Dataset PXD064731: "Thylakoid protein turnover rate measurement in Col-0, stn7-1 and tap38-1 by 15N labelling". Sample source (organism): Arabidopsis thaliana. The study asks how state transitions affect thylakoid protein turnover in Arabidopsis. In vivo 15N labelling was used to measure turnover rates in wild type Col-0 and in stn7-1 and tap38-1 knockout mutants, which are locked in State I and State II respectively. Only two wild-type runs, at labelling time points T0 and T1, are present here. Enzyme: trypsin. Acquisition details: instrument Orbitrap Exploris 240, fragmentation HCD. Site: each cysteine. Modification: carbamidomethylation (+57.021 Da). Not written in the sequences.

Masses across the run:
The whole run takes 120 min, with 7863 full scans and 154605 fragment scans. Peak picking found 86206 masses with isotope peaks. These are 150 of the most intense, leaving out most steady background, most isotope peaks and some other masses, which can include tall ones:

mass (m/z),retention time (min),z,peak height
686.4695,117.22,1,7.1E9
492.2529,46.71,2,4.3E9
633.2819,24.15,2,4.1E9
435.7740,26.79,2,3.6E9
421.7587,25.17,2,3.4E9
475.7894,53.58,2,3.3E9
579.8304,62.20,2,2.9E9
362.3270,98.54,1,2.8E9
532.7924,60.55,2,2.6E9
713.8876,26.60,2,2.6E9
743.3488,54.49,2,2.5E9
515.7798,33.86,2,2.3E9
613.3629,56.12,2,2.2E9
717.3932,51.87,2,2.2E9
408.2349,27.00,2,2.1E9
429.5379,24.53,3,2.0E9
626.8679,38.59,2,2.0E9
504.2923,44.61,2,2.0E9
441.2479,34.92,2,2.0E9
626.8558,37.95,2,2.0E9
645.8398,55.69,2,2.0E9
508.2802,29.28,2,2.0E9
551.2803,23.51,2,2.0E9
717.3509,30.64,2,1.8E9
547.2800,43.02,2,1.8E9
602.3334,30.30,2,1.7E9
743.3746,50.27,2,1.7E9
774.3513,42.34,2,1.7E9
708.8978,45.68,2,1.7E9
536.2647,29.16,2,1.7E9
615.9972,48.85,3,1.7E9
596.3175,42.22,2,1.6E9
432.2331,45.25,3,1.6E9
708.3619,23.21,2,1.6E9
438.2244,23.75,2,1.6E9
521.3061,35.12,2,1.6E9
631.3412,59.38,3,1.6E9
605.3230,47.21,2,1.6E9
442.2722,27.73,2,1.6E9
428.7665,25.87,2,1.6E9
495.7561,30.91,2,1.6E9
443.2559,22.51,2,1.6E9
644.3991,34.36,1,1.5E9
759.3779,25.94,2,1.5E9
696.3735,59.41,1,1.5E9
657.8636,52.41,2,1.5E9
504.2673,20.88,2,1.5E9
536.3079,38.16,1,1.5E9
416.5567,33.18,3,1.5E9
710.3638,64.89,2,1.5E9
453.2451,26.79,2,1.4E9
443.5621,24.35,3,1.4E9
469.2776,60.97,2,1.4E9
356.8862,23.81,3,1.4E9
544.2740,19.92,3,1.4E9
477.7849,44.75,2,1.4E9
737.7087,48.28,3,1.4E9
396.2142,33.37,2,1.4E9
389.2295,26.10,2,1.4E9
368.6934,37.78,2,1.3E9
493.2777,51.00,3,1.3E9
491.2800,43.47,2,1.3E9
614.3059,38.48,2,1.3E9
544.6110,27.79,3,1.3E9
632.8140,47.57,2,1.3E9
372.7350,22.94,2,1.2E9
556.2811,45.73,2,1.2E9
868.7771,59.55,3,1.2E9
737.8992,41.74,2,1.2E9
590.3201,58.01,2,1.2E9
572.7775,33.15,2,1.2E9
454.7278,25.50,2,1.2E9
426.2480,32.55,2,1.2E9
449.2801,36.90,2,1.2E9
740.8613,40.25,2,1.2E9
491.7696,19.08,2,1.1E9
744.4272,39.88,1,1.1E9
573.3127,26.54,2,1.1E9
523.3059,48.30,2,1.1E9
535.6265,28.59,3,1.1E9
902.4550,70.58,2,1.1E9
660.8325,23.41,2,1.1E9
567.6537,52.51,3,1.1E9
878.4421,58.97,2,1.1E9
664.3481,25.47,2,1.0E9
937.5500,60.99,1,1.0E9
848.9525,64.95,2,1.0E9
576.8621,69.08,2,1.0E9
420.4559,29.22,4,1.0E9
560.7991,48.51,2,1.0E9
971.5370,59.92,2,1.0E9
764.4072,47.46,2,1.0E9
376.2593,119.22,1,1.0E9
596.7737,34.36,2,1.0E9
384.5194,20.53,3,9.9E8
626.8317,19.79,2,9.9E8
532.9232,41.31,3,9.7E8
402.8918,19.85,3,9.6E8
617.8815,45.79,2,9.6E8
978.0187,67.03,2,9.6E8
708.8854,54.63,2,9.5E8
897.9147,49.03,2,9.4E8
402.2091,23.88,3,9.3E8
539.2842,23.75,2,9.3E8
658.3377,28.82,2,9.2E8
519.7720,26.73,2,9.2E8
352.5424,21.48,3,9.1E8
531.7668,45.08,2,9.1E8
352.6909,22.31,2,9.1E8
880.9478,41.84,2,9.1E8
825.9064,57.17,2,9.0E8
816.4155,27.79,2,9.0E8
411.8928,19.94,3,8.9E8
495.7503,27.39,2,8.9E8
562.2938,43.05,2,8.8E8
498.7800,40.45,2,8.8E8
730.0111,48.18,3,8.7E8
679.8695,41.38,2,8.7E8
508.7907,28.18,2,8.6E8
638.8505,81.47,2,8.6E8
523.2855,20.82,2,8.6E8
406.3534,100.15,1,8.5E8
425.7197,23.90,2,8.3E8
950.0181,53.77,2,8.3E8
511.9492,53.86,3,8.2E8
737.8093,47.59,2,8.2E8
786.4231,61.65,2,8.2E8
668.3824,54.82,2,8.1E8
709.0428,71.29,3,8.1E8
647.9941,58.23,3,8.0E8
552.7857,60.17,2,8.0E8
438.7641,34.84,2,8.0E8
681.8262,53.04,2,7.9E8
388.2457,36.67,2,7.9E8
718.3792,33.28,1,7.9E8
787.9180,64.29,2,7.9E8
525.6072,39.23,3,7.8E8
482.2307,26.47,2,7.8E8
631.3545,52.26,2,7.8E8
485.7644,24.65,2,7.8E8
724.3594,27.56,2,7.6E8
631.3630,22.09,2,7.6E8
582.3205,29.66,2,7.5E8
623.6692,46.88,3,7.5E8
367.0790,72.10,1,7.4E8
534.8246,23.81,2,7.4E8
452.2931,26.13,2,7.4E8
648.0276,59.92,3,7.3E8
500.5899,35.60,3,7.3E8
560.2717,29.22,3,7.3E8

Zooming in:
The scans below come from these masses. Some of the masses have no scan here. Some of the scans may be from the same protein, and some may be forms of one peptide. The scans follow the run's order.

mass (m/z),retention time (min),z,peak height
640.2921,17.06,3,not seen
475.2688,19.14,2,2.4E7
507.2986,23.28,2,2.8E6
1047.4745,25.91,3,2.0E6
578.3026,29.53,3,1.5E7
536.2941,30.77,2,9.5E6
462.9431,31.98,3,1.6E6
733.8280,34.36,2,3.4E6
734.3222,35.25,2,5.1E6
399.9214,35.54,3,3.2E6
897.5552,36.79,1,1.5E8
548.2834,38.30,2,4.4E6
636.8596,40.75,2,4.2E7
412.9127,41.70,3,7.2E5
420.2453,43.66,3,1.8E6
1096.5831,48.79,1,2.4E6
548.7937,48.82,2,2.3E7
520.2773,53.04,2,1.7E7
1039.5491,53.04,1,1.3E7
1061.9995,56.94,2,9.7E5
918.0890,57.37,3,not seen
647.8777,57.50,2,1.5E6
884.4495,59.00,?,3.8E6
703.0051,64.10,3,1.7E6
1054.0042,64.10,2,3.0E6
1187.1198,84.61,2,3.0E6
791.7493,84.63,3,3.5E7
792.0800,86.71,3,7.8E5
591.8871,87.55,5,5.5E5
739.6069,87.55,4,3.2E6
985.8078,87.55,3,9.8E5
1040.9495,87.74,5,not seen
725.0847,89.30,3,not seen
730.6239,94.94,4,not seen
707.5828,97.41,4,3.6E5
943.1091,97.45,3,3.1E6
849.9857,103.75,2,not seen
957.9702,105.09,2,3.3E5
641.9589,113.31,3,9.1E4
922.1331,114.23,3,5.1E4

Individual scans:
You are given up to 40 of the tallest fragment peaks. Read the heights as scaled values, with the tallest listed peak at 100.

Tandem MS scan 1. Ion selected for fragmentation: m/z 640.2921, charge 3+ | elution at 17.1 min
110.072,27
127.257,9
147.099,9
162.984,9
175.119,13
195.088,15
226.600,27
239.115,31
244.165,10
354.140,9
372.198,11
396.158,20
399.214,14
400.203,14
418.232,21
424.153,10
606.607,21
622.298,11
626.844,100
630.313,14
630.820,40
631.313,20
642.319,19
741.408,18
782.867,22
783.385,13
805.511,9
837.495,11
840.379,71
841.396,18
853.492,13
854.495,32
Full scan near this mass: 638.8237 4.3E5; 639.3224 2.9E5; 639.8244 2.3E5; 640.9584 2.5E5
Best candidate: THDLECCSRPETVGTR at M+1 60%
Source protein: Cytochrome P450 71B28 (CYP71B28, Q9SAE3), if the peptide is right
Fragment ions: y14 2+ = 840.38; b2 = 239.12; immonium H = 110.07; y13 2+ = 782.87; y1 = 175.12; b3 = 354.14

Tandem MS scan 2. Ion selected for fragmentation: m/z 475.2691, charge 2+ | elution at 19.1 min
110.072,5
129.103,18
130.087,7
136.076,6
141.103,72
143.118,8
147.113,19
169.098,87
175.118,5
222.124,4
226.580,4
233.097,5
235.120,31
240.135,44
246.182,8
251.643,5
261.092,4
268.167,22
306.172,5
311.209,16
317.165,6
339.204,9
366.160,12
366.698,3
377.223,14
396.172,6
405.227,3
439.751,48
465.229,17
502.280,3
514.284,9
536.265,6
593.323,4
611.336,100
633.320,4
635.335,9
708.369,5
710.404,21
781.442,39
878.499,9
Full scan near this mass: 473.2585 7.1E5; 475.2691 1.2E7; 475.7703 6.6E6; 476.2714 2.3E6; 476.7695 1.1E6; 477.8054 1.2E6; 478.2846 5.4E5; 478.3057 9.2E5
Best candidate: APAVPHMVK 99%
Source protein: Cellulose synthase (AT9943_LOCUS21233, A0A7G2FHE6)
Fragment ions: y5 = 611.34; b2 = 169.10; a2 = 141.10; y8 2+ = 439.75; b3 = 240.14; y7 = 781.44; internal PH = 235.12; internal PAV = 268.17; y6 = 710.40; y1 = 147.11; y1-H2O = 129.10; internal VPHM = 465.23; a4 = 311.21; y3 = 377.22; internal PHM = 366.16; y8 = 878.50; b4 = 339.20; y4 = 514.28; y2 = 246.18; y1-NH3 = 130.09; y5 2+ = 306.17; immonium H = 110.07; internal PAVPHM = 633.32; b3-H2O = 222.12; internal PAVPH = 502.28; internal AVPH = 405.23

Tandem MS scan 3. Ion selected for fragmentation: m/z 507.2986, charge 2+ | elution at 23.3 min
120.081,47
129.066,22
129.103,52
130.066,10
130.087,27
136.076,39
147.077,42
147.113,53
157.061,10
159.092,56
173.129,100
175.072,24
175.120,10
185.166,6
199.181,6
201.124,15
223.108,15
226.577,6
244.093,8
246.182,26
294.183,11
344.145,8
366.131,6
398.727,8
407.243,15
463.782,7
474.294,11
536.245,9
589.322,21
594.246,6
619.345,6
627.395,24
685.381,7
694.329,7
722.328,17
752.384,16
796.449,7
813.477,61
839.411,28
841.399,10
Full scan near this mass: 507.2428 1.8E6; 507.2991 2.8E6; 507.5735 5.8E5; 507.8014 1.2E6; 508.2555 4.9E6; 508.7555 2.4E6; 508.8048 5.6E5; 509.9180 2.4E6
Best candidate: SLWNRPLK 95%
Source protein: Peptidyl-prolyl cis-trans isomerase CYP28, chloroplastic (CYP28, O65220)
Fragment ions: a2 = 173.13; y6 = 813.48; immonium W = 159.09; y1 = 147.11; y1-H2O = 129.10; y1-NH3 = 130.09; y5 = 627.40; b2 = 201.12; y6 2+ = 407.24; y6-NH3 2+ = 398.73; y6-NH3 = 796.45; y7 2+ = 463.78

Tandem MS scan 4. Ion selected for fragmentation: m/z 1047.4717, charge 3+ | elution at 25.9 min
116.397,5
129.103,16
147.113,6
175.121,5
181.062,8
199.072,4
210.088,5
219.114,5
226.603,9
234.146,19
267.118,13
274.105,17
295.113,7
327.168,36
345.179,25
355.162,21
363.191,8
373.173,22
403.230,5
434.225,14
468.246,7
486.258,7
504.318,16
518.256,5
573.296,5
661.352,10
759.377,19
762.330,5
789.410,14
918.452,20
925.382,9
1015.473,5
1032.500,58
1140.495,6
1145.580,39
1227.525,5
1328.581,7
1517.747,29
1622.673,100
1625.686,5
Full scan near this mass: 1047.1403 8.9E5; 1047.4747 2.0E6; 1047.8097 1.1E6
Best candidate: VVPQECVW[Oxidation]FVQKYMTSSQYEDDVER at M+2 55%; VVPQECVWFVQKYM[Oxidation]TSSQYEDDVER at M+2 15%; VVPQECVWFVQ[Deamidated]KYM[Oxidation]TSSQYEDDVER at M+1 10%; VVPQ[Deamidated]ECVWFVQKYM[Oxidation]TSSQYEDDVER at M+1 10%
Source protein: Cellulose synthase (AT9943_LOCUS21233, A0A7G2FHE6)
Fragment ions for the leading candidate: y13 = 1622.67; internal PQE = 355.16; y7 = 925.38; y11 = 1328.58; y9 = 1140.50; y10 = 1227.53; y6 = 762.33; y3 = 403.23; y4 = 518.26; y1 = 175.12

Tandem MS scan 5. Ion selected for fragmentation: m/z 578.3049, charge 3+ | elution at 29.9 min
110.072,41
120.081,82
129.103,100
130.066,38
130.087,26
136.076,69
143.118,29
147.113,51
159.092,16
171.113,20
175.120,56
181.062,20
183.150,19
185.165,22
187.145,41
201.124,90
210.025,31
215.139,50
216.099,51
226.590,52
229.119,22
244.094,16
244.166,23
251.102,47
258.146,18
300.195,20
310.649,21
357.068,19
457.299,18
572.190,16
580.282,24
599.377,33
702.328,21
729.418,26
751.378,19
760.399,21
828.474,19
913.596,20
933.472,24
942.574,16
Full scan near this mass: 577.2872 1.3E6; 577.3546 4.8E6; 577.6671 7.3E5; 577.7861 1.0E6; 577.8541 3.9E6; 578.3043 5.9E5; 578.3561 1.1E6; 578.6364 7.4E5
Best candidate: unknown

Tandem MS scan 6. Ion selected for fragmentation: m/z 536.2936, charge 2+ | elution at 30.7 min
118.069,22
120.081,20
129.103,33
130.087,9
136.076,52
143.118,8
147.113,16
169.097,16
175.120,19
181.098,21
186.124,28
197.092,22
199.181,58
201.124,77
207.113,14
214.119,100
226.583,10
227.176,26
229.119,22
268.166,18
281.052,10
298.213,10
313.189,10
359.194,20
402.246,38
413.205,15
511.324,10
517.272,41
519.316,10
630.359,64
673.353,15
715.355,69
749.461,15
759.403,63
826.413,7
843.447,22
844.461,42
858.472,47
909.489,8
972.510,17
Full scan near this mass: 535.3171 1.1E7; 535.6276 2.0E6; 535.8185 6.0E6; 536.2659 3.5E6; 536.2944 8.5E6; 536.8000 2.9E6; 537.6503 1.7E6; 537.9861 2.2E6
Best candidate: VNVELN[Deamidated]NIR 98%
Source protein: Cellulose synthase (AT9943_LOCUS21233, A0A7G2FHE6)
Fragment ions: b2 = 214.12; y5 = 630.36; y6 = 759.40; y7 = 858.47; y4 = 517.27; y3 = 402.25; a2 = 186.12; b2-NH3 = 197.09; y1 = 175.12; y8 = 972.51; b3 = 313.19

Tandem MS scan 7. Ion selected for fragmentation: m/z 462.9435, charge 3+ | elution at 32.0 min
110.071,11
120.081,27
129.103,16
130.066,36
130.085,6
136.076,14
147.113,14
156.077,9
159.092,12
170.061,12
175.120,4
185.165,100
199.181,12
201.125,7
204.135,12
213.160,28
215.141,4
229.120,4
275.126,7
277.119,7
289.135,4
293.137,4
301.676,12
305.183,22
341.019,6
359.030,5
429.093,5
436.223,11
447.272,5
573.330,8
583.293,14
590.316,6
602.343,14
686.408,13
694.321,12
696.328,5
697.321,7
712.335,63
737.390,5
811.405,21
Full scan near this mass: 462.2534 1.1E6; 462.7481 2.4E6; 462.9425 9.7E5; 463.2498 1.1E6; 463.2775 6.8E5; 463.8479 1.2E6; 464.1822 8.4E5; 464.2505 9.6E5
Best candidate: KTTLELVPLVHH 90%
Source protein: Cytochrome P450 71B7 (CYP71B7, Q96514)
Fragment ions: y5 = 602.34; b6 = 686.41; y5 2+ = 301.68; immonium H = 110.07; y1 = 156.08; b5 = 573.33; y2-H2O = 275.13; y2 = 293.14

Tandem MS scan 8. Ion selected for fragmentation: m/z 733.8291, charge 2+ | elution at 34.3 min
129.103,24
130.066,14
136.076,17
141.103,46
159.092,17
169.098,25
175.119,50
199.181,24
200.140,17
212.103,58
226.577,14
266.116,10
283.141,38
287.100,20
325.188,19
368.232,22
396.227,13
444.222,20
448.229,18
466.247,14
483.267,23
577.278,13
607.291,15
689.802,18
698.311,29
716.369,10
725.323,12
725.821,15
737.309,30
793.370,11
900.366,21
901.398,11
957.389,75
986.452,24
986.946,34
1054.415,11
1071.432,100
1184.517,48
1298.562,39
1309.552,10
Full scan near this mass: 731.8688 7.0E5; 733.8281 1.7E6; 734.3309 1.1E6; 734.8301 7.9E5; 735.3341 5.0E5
Best candidate: APNLNGYCESWR 99%
Source protein: Cellulose synthase (AT9943_LOCUS21233, A0A7G2FHE6)
Fragment ions: y8 = 1071.43; y7 = 957.39; internal PN = 212.10; y1 = 175.12; y9 = 1184.52; a2 = 141.10; y10 = 1298.56; b3 = 283.14; y5 = 737.31; y11 2+ = 698.31; b2 = 169.10; a4 = 368.23; y6 = 900.37; internal PNL = 325.19; y11-NH3 2+ = 689.80; y3 = 448.23; immonium Y = 136.08; immonium W = 159.09; prec-NH3 2+ isotope = 725.82; y4 = 577.28; b4 = 396.23; prec-NH3 2+ = 725.32; y8-NH3 = 1054.42; b3-NH3 = 266.12

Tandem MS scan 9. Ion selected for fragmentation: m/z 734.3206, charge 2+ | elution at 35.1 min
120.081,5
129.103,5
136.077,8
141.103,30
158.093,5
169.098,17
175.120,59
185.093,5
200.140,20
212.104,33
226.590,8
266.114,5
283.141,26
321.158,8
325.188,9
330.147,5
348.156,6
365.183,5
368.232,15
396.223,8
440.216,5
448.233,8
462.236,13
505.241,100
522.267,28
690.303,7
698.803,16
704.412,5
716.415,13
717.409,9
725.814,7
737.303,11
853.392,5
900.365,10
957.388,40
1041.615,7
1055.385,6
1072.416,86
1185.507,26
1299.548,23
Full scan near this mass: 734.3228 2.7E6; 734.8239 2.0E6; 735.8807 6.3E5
Compared with scan 8, the neutral mass is about 0.98 Da heavier. Shared peaks include that scan's b2, b3, b4, y1, y3, y5, y6 and y7. Moved by the same mass, divided by the ion's charge: scan 8's y8 to 1072.42, y9 to 1185.51, y10 to 1299.55, y11 2+ to 698.80.
Best candidate: APNLN[Deamidated]GYCESWR 99%
Source protein: Cellulose synthase (AT9943_LOCUS21233, A0A7G2FHE6)
Fragment ions: y8 = 1072.42; y1 = 175.12; y7 = 957.39; internal PN = 212.10; a2 = 141.10; y9 = 1185.51; b3 = 283.14; y10 = 1299.55; b2 = 169.10; y11 2+ = 698.80; a4 = 368.23; y5 = 737.30; y6 = 900.37; internal PNL = 325.19; immonium Y = 136.08; b4 = 396.22; y3 = 448.23; prec-NH3 2+ = 725.81; y8-NH3 = 1055.39; internal PNLN[Deamidated] = 440.22; y1-NH3 = 158.09; b3-NH3 = 266.11

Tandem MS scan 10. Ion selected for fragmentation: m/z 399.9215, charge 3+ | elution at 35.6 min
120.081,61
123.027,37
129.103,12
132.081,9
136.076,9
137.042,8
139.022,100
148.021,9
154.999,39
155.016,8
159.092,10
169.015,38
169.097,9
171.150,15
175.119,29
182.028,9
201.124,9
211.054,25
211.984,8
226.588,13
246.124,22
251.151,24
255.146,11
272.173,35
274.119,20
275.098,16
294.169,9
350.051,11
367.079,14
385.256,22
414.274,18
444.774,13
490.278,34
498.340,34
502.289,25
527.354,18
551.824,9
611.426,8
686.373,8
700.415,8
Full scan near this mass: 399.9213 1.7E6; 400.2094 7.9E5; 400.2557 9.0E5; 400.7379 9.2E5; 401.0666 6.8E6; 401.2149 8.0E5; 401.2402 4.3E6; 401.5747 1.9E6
Best candidate: LHPAAPLLLPR 98%
Source protein: Cytochrome P450 71B7 (CYP71B7, Q96514) (or a close relative)
Fragment ions: y2 = 272.17; y4 = 498.34; b5 = 490.28; y1 = 175.12; b2 = 251.15; y3 = 385.26; y2-NH3 = 255.15; b6 2+ = 294.17; b7 = 700.42; y5 = 611.43

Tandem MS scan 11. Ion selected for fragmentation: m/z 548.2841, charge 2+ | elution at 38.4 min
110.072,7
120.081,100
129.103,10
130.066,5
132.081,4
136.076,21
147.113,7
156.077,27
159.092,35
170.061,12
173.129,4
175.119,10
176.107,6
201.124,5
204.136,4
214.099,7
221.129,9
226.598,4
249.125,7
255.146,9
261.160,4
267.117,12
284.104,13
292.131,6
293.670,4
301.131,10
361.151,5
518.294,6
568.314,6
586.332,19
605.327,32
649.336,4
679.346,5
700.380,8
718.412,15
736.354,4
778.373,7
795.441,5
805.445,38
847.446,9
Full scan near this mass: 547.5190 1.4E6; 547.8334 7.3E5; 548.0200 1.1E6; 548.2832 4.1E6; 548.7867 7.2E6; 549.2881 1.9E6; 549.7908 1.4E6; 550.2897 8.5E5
Best candidate: FTFNPSGGLR 90%
Source protein: Exocyst complex component SEC10a (SEC10a, X5JA13) (or a close relative)
Fragment ions: immonium F = 120.08; y6 = 586.33; y1 = 175.12; a2 = 221.13; y8 = 847.45; y7 = 700.38; b2 = 249.13; y6 2+ = 293.67
Likely also present: SGFSLSTIER [z=2] - b3 = 292.13; y4 = 518.29; y5 = 605.33; y6 = 718.41; y7 = 805.45

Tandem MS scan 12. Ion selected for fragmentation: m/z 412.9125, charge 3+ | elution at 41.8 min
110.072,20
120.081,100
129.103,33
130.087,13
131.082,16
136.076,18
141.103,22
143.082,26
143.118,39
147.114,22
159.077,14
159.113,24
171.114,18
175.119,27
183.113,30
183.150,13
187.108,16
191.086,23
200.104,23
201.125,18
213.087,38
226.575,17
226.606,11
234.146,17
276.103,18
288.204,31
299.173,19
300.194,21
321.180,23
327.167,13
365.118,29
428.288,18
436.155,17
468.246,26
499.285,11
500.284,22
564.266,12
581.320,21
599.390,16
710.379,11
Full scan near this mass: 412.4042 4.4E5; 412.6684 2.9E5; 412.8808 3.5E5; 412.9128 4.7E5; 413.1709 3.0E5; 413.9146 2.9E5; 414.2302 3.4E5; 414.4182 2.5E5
Best candidate: KLSVVELFSSK 99%
Source protein: Cytochrome P450 71B28 (CYP71B28, Q9SAE3)
Fragment ions: immonium F = 120.08; y1-H2O = 129.10; y4 = 468.25; y3 = 321.18; y1 = 147.11; internal LSV = 300.19; y5 = 581.32; b4 = 428.29; y2 = 234.15; y1-NH3 = 130.09; y6 = 710.38

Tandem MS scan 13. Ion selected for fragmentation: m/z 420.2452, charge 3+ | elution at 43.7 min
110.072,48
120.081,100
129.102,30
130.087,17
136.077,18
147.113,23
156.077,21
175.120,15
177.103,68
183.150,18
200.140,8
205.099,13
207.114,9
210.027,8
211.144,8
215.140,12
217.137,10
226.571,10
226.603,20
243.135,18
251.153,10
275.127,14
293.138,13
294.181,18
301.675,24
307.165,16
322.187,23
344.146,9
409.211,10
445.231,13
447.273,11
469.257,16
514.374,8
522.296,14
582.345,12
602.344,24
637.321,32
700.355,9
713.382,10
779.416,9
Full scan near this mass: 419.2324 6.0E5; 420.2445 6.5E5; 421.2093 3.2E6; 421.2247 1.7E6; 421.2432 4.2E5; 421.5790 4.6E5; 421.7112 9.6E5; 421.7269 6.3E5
Against scan 7, the neutral mass is about 128.09 Da lighter. Shared peaks include scan 7's y1, y2, y5 and y5 2+. Moved by the same mass: that scan's b5 to 445.23 (b4 here).
Best candidate: TTLELVPLVHH 70%
Source protein: Cytochrome P450 71B7 (CYP71B7, Q96514), if the peptide is right
Fragment ions: immonium H = 110.07; y5 = 602.34; y5 2+ = 301.68; y1 = 156.08; y2-H2O = 275.13; y2 = 293.14; b4 = 445.23

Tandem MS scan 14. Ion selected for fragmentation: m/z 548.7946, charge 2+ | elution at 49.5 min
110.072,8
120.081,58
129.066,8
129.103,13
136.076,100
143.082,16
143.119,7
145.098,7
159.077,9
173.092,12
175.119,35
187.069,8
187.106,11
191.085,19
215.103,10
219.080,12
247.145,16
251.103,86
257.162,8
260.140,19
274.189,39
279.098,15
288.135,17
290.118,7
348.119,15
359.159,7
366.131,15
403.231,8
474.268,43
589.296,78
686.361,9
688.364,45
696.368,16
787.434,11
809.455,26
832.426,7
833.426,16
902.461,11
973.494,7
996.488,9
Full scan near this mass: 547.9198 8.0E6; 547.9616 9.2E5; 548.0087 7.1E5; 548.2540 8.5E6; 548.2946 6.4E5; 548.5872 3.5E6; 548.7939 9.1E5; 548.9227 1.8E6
Best candidate: TWLTSLGYR 95%
Source protein: Cellulose synthase (AT9943_LOCUS21233, A0A7G2FHE6)
Fragment ions: immonium Y = 136.08; b5 = 589.30; y1 = 175.12; y7 = 809.46; a2 = 260.14; b2 = 288.14; y6 = 696.37
Likely also present: DYSMATADVVDAEVR [z=3] - y2 = 274.19; b2 = 279.10; b3 = 366.13; y3 = 403.23; y4 = 474.27; y6 = 688.36; y7 = 787.43; y8 = 902.46; y9 = 973.49

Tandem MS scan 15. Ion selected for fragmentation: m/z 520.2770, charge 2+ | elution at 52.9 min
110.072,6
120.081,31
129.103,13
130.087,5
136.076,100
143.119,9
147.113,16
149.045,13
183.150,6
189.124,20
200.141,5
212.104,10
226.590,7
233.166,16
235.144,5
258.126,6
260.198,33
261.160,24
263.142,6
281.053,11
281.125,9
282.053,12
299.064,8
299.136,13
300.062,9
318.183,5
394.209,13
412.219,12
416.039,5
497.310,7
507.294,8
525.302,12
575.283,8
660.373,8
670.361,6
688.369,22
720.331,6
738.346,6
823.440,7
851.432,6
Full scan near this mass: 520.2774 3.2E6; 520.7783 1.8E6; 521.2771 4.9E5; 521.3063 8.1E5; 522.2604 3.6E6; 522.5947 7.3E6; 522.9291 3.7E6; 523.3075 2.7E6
Best candidate: LPNSIYYVA 99%
Source protein: a variant or close relative of Cellulose synthase (AT9943_LOCUS21233, A0A7G2FHE6)
Fragment ions: immonium Y = 136.08; b6 = 688.37; y2 = 189.12; internal PNS = 299.14; b4-H2O = 394.21; b4 = 412.22; b5 = 525.30; internal PNS-H2O = 281.13; internal PNSIY = 575.28; a6 = 660.37; b5-H2O = 507.29; a7 = 823.44; a5 = 497.31; b7 = 851.43; b6-H2O = 670.36; a2 = 183.15; internal PNSIYY = 738.35

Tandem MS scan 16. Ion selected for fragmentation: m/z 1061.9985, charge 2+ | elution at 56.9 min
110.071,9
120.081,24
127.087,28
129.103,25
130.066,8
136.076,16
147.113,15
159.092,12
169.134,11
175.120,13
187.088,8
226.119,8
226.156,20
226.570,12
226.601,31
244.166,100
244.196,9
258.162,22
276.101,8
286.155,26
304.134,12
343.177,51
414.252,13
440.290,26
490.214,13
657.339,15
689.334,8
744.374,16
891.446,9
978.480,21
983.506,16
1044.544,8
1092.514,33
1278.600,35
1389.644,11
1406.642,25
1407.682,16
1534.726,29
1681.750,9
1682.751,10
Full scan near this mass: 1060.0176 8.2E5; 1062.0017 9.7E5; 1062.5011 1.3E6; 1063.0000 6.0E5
Best candidate: VWGVM[Oxidation]GAQWNSFSGCPVPK 99%
Source protein: Cellulose synthase (AT9943_LOCUS21233, A0A7G2FHE6)
Fragment ions: y2 = 244.17; b3 = 343.18; y11 = 1278.60; y10 = 1092.51; y14 = 1534.73; b2 = 286.16; y4 = 440.29; y12 = 1406.64; y1-H2O = 129.10; immonium F = 120.08; a2 = 258.16; y9 = 978.48; y2-H2O = 226.16; y7 = 744.37; y6 = 657.34; y1 = 147.11; internal WGVM[Oxidation] = 490.21; internal GVM[Oxidation] = 304.13; immonium W = 159.09; y12-NH3 = 1389.64; y15 isotope = 1682.75; y8 = 891.45; y15 = 1681.75; internal M[Oxidation]GA = 276.10

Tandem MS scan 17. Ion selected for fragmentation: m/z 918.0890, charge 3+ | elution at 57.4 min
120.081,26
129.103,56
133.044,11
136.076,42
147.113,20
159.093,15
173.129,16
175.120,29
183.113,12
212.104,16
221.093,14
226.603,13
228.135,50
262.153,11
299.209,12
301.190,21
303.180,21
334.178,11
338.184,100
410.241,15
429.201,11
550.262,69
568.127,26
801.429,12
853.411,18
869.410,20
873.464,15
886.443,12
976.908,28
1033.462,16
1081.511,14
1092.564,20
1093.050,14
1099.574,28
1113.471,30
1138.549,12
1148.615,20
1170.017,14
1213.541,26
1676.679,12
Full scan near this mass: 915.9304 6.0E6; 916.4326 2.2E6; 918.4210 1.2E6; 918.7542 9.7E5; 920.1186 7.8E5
Best candidate: AGVVSLCLSENDDDDDIRLDPDYR 90%
Source protein: Peptidyl-prolyl cis-trans isomerase CYP28, chloroplastic (CYP28, O65220)
Fragment ions: y2 = 338.18; y4 = 550.26; b3 = 228.14; immonium Y = 136.08; y18 2+ = 1113.47; y1 = 175.12; y16 2+ = 976.91; y20 2+ = 1213.54; y17 2+ = 1033.46; y19 2+ = 1170.02; immonium C(cam) = 133.04

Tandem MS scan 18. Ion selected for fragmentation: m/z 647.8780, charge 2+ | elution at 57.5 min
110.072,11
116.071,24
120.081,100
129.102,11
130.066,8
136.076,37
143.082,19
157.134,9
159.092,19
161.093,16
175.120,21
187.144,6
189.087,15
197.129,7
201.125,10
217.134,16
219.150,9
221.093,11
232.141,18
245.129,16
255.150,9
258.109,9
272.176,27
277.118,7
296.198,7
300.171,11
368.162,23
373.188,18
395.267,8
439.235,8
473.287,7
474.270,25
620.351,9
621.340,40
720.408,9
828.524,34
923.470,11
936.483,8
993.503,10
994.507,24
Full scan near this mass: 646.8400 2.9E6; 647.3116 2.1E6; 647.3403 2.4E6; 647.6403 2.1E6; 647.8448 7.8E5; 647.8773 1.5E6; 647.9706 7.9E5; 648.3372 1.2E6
Best candidate: YGFVPVVVISSK 90%
Source protein: Cytochrome P450 71B28 (CYP71B28, Q9SAE3)
Fragment ions: immonium F = 120.08; immonium Y = 136.08; y8 = 828.52; b3 = 368.16; b2 = 221.09; y1-H2O = 129.10; internal VPVV = 395.27; internal VPV = 296.20

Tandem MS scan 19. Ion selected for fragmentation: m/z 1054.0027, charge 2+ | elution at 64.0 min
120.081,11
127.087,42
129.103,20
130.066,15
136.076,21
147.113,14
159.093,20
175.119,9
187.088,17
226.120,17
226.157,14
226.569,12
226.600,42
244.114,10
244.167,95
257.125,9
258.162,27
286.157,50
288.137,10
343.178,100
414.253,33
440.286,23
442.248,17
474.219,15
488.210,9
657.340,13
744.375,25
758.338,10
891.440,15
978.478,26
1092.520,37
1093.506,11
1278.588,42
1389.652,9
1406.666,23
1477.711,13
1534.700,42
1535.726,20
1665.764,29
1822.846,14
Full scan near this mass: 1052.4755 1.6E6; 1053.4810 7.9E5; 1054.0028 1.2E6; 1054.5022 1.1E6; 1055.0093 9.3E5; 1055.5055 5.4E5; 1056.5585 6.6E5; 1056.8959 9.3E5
Against scan 16, the neutral mass is about 15.99 Da lighter. Shared peaks include that scan's y6, y7, y8, y9, y10, y11, y12 and y14. Shifted by that mass: that scan's y15 to 1665.76.
Best candidate: VWGVMGAQWNSFSGCPVPK 99%
Source protein: Cellulose synthase (AT9943_LOCUS21233, A0A7G2FHE6)
Fragment ions: b3 = 343.18; y2 = 244.17; b2 = 286.16; y14 = 1534.70; y11 = 1278.59; y10 = 1092.52; a4 = 414.25; y15 = 1665.76; a2 = 258.16; y9 = 978.48; y7 = 744.38; y4 = 440.29; y12 = 1406.67; y1-H2O = 129.10; immonium W = 159.09; b4 = 442.25; y8 = 891.44; internal WGVM = 474.22; y2-H2O = 226.16; y1 = 147.11; y6 = 657.34; y13 = 1477.71; immonium F = 120.08; internal GVM = 288.14; y12-NH3 = 1389.65; internal GAQ = 257.13

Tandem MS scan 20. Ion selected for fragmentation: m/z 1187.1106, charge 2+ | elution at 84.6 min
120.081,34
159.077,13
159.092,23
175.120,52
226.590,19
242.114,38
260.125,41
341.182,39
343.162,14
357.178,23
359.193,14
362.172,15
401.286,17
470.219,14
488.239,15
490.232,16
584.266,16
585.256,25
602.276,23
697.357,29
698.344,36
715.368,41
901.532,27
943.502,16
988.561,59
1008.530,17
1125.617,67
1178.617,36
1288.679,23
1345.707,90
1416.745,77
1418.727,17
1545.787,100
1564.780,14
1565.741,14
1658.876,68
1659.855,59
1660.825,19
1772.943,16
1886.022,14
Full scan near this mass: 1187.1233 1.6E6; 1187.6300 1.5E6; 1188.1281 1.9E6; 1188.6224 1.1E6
Best candidate: SATVENLIEAGYHSWSNLLLR 99%
Source protein: Cellulose synthase (AT9943_LOCUS21233, A0A7G2FHE6)
Fragment ions: y13 = 1545.79; y11 = 1345.71; y12 = 1416.75; y14 = 1658.88; y9 = 1125.62; y8 = 988.56; y1 = 175.12; b7 = 715.37; b3 = 260.13; b4-H2O = 341.18; b3-H2O = 242.11; prec-NH3 2+ = 1178.62; b7-NH3 = 698.34; b7-H2O = 697.36; y7 = 901.53; b6-NH3 = 585.26; immonium W = 159.09; y10 = 1288.68; b6 = 602.28; internal ENL = 357.18; y3 = 401.29; y16 2+ = 943.50; b6-H2O = 584.27; b5 = 488.24; b5-H2O = 470.22; y16 = 1886.02; internal VEN = 343.16; b4 = 359.19; b2 = 159.08

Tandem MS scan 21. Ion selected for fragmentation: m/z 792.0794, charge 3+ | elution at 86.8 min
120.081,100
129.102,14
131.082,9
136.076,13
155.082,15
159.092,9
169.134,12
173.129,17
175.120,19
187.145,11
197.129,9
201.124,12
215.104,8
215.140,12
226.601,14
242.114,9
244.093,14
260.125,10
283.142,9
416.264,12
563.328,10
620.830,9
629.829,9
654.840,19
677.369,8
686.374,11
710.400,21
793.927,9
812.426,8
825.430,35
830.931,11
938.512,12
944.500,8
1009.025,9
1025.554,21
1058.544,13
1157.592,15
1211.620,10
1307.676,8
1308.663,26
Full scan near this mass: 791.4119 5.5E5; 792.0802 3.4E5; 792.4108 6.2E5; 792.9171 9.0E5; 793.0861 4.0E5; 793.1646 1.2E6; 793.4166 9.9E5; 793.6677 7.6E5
Best candidate: not identified

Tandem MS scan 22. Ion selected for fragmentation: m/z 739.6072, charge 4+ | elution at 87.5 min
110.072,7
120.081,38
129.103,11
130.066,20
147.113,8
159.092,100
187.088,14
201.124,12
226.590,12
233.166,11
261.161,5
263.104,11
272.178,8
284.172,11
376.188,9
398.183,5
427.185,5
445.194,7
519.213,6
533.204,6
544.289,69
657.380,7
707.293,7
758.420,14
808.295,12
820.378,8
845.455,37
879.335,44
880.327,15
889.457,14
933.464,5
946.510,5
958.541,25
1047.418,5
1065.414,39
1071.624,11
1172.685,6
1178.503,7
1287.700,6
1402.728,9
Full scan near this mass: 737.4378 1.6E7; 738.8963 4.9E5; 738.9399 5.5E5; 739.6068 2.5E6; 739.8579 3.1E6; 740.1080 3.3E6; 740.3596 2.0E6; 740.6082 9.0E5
Best candidate: KTCDGMDAWIFDIDDTLLSTIPYHK 99%
Source protein: Cellulose synthase (AT9943_LOCUS21233, A0A7G2FHE6)
Fragment ions: immonium W = 159.09; y4 = 544.29; b8 = 879.34; b9 = 1065.41; immonium F = 120.08; y7 = 845.46; y8 = 958.54; y15 2+ = 889.46; y6 = 758.42; b7 = 808.30; internal LS = 201.12; y2 = 284.17; internal IF-CO = 233.17; y9 = 1071.62; y1-H2O = 129.10; internal FD = 263.10; y12 = 1402.73; internal IFD = 376.19; y1 = 147.11; y5 = 657.38; internal IDDT = 445.19; immonium H = 110.07; b10 = 1178.50; b9 2+ = 533.20; y10 = 1172.69; y11 = 1287.70; internal PYH = 398.18; b9-H2O = 1047.42; internal IF = 261.16

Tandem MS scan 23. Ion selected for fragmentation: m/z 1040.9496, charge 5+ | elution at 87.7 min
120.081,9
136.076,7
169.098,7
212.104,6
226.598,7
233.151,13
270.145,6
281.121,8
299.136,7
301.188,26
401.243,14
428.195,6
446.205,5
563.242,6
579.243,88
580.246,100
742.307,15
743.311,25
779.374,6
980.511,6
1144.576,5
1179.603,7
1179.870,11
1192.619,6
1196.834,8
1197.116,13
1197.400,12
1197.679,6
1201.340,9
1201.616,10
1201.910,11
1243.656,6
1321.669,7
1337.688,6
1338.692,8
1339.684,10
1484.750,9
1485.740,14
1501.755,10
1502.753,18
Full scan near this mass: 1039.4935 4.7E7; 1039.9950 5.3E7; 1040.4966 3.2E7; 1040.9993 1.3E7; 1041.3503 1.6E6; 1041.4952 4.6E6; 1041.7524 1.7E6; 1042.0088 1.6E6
Best candidate: not identified

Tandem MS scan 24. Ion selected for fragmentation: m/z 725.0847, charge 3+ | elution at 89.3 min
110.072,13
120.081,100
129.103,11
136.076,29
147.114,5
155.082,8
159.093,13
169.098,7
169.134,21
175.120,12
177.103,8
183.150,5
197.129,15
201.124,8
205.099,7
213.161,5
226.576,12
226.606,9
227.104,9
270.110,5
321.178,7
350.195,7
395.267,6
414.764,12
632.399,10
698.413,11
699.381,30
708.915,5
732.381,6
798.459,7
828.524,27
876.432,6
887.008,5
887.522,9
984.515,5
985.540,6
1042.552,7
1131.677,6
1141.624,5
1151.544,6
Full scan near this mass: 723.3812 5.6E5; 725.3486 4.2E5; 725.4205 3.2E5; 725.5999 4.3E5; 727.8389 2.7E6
Best candidate: FGPVMLLHFGFVPVVVISSK 90%
Source protein: Cytochrome P450 71B7 (CYP71B7, Q96514)
Fragment ions: immonium F = 120.08; y8 = 828.52; internal PV-CO = 169.13; internal PV = 197.13; immonium H = 110.07; y8 2+ = 414.76; y1-H2O = 129.10; y6 = 632.40; a2 = 177.10; internal IS = 201.12; internal GP = 155.08; b9 = 1042.55; b2 = 205.10; y3 = 321.18; y11 = 1131.68; internal VPVV = 395.27; y16 2+ = 887.01; y1 = 147.11; internal VI = 213.16

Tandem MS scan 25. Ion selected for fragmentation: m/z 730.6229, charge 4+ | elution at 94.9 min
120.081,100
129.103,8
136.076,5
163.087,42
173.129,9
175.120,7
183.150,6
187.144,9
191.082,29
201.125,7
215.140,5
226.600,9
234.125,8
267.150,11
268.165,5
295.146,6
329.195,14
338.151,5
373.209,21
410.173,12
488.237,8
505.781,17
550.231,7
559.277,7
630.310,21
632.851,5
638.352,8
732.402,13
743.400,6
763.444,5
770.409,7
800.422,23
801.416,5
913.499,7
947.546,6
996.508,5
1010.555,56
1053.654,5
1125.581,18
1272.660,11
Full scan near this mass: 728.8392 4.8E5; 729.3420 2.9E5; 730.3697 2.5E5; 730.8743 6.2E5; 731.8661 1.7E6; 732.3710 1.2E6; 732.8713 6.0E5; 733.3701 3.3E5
Best candidate: TLNNVFSELDTFFQNVLDDHIKPGR 60%
Source protein: Cytochrome P450 71B7 (CYP71B7, Q96514), if the peptide is right
Fragment ions: immonium F = 120.08; y3 = 329.20; a2 = 187.14; y1 = 175.12; b2 = 215.14

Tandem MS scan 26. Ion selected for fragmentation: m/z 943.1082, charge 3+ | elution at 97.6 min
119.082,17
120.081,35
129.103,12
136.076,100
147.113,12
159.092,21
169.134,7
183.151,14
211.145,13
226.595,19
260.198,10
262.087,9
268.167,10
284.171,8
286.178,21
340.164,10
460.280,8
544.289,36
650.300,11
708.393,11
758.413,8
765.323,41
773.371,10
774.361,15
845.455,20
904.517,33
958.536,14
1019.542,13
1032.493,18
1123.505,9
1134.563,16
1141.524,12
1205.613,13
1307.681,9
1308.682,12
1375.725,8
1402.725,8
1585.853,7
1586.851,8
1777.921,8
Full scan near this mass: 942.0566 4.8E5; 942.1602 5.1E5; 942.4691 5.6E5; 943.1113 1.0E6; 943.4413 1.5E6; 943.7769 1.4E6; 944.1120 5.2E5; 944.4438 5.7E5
Against scan 22, this peptide measures about 128.10 Da lighter. Shared peaks include that scan's y1, y2, y4, y6, y7, y8 and y12.
Best candidate: TCDGMDAWIFDIDDTLLSTIPYHK 90%
Source protein: Cellulose synthase (AT9943_LOCUS21233, A0A7G2FHE6)
Fragment ions: immonium Y = 136.08; y4 = 544.29; immonium F = 120.08; immonium W = 159.09; y7 = 845.46; y8 = 958.54; internal IP-CO = 183.15; internal IP = 211.15; y1 = 147.11; y1-H2O = 129.10; b2 = 262.09; y6 = 758.41; y2 = 284.17; y12 = 1402.73; y15 = 1777.92
Likely also present: INGLDGVGEGNDLYPGGQYFDPLGLADDPVTFAELK [z=4] - y2 = 260.20; y4 = 460.28; y6 = 708.39; y8 = 904.52; y9 = 1019.54; y11 = 1205.61; y15 = 1585.85

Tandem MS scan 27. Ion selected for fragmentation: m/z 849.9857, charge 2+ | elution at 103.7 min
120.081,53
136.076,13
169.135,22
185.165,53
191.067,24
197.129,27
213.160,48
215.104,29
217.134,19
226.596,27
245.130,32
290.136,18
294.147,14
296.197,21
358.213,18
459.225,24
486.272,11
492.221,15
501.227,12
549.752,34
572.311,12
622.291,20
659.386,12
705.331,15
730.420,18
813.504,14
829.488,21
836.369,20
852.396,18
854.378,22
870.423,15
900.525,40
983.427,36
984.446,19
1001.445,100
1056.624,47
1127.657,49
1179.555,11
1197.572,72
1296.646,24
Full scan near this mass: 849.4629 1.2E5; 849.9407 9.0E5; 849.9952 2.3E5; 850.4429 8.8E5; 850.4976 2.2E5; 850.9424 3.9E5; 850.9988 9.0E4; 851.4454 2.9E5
Best candidate: [Acetyl]-ATPFIAGVAVAATALAGR 90%
Source protein: Mitochondrial import inner membrane translocase subunit TIM14-1 (TIM14-1, Q8RV04)
Fragment ions: immonium F = 120.08; y13 = 1127.66; y12 = 1056.62; y10 = 900.53; b2 = 215.10; b4 = 459.23; y9 = 829.49; internal PFI = 358.21; y8 = 730.42; b3-H2O = 294.15; b5 = 572.31; y7 = 659.39; internal PFIAG = 486.27

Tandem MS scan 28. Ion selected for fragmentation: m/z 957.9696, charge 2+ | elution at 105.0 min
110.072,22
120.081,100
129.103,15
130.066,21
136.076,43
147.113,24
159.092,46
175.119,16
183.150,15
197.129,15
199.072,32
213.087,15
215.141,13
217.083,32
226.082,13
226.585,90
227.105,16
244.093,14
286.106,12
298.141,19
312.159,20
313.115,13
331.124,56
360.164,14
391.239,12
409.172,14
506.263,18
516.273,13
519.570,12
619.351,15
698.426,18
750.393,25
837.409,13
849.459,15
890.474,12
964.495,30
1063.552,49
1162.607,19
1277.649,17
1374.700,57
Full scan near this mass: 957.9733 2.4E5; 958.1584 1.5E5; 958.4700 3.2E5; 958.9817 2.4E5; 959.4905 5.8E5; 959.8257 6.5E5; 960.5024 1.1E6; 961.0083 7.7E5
Best candidate: [Gln->pyro-Glu]-QVSENPDVVDVMLDLMK 99%
Source protein: Cytochrome P450 71B7 (CYP71B7, Q96514)
Fragment ions: y12 = 1374.70; internal SEN = 331.12; y9 = 1063.55; y8 = 964.50; y6 = 750.39; y1 = 147.11; y10 = 1162.61; b3 = 298.14; y4 = 506.26; y11 = 1277.65; y7 = 849.46; y5 = 619.35; y1-H2O = 129.10; b4-H2O = 409.17; internal SEN-H2O = 313.12; y3 = 391.24

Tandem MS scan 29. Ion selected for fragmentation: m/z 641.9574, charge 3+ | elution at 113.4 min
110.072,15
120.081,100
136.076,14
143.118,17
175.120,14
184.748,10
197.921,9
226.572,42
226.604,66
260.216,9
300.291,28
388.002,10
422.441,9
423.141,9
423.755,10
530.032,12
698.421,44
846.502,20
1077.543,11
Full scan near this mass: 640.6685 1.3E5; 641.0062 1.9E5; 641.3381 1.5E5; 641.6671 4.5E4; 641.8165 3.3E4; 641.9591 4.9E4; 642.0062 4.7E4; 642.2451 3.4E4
Best candidate: not identified

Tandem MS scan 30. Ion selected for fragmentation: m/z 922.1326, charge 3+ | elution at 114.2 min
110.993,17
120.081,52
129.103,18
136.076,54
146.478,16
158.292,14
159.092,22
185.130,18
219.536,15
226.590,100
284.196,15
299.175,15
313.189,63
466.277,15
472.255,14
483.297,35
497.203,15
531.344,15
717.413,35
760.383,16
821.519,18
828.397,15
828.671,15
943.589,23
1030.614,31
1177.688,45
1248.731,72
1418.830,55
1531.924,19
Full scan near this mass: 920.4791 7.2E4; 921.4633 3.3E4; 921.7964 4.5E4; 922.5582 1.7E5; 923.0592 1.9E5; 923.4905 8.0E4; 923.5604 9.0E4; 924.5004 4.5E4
Best candidate: no confident match

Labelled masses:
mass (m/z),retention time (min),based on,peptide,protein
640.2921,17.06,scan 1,THDLECCSRPETVGTR at M+1 (uncertain),"CYP71B28, if the peptide is right"
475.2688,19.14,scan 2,APAVPHMVK,Cellulose synthase (A0A7G2FHE6)
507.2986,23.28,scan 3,SLWNRPLK,CYP28
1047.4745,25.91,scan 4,VVPQECVW[Oxidation]FVQKYMTSSQYEDDVER at M+2 (modification uncertain),Cellulose synthase (A0A7G2FHE6)
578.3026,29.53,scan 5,unknown,-
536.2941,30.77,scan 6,VNVELN[Deamidated]NIR,Cellulose synthase (A0A7G2FHE6)
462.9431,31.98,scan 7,KTTLELVPLVHH,CYP71B7
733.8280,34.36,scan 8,APNLNGYCESWR,Cellulose synthase (A0A7G2FHE6)
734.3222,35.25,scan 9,APNLN[Deamidated]GYCESWR,Cellulose synthase (A0A7G2FHE6)
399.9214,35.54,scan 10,LHPAAPLLLPR,CYP71B7 (or a close relative)
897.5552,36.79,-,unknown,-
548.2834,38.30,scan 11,FTFNPSGGLR,SEC10a (or a close relative)
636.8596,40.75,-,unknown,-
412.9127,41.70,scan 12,KLSVVELFSSK,CYP71B28
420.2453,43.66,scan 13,TTLELVPLVHH (uncertain),"CYP71B7, if the peptide is right"
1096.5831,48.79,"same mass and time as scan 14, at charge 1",TWLTSLGYR,Cellulose synthase (A0A7G2FHE6)
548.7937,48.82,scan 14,TWLTSLGYR,Cellulose synthase (A0A7G2FHE6)
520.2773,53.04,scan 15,LPNSIYYVA,a variant or close relative of Cellulose synthase (A0A7G2FHE6)
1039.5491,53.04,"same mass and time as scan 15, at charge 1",LPNSIYYVA,a variant or close relative of Cellulose synthase (A0A7G2FHE6)
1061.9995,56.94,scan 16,VWGVM[Oxidation]GAQWNSFSGCPVPK,Cellulose synthase (A0A7G2FHE6)
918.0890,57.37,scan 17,AGVVSLCLSENDDDDDIRLDPDYR,CYP28
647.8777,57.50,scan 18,YGFVPVVVISSK,CYP71B28
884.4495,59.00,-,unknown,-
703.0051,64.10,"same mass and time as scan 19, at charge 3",VWGVMGAQWNSFSGCPVPK,Cellulose synthase (A0A7G2FHE6)
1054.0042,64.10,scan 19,VWGVMGAQWNSFSGCPVPK,Cellulose synthase (A0A7G2FHE6)
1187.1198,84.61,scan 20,SATVENLIEAGYHSWSNLLLR,Cellulose synthase (A0A7G2FHE6)
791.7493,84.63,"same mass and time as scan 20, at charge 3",SATVENLIEAGYHSWSNLLLR,Cellulose synthase (A0A7G2FHE6)
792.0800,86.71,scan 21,unknown,-
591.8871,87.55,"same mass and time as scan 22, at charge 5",KTCDGMDAWIFDIDDTLLSTIPYHK,Cellulose synthase (A0A7G2FHE6)
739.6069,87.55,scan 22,KTCDGMDAWIFDIDDTLLSTIPYHK,Cellulose synthase (A0A7G2FHE6)
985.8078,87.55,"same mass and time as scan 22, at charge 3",KTCDGMDAWIFDIDDTLLSTIPYHK,Cellulose synthase (A0A7G2FHE6)
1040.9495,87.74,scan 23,unknown,-
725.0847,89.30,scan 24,FGPVMLLHFGFVPVVVISSK,CYP71B7
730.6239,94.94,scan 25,TLNNVFSELDTFFQNVLDDHIKPGR (uncertain),"CYP71B7, if the peptide is right"
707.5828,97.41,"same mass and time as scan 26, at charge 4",TCDGMDAWIFDIDDTLLSTIPYHK,Cellulose synthase (A0A7G2FHE6)
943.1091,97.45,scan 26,TCDGMDAWIFDIDDTLLSTIPYHK,Cellulose synthase (A0A7G2FHE6)
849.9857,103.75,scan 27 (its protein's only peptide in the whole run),[Acetyl]-ATPFIAGVAVAATALAGR,TIM14-1 (rests on one peptide)
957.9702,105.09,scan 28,[Gln->pyro-Glu]-QVSENPDVVDVMLDLMK,CYP71B7
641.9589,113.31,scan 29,unknown,-
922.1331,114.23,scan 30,unknown,-

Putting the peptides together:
- Scans 2, 4, 6, 8, 9, 14, 15, 16, 19, 20, 22 and 26: 10 peptides of Cellulose synthase (AT9943_LOCUS21233, A0A7G2FHE6) or of its close relatives.
- Scans 3 and 17: 2 peptides of Peptidyl-prolyl cis-trans isomerase CYP28, chloroplastic (CYP28, O65220). These scans cover residues 161-184 and 252-259 of its 281 residues.
- Scans 7, 10, 24 and 28: 4 peptides of Cytochrome P450 71B7 (CYP71B7, Q96514). These scans cover residues 63-82, 264-280, 368-378 and 493-504 of its 504 residues. 1 of the peptides could also come from a close relative. Scans 13 and 25 may belong here too.
- Scans 12 and 18: 2 peptides of Cytochrome P450 71B28 (CYP71B28, Q9SAE3). These scans cover residues 67-78 and 125-135 of its 490 residues. Scan 1 may belong here too.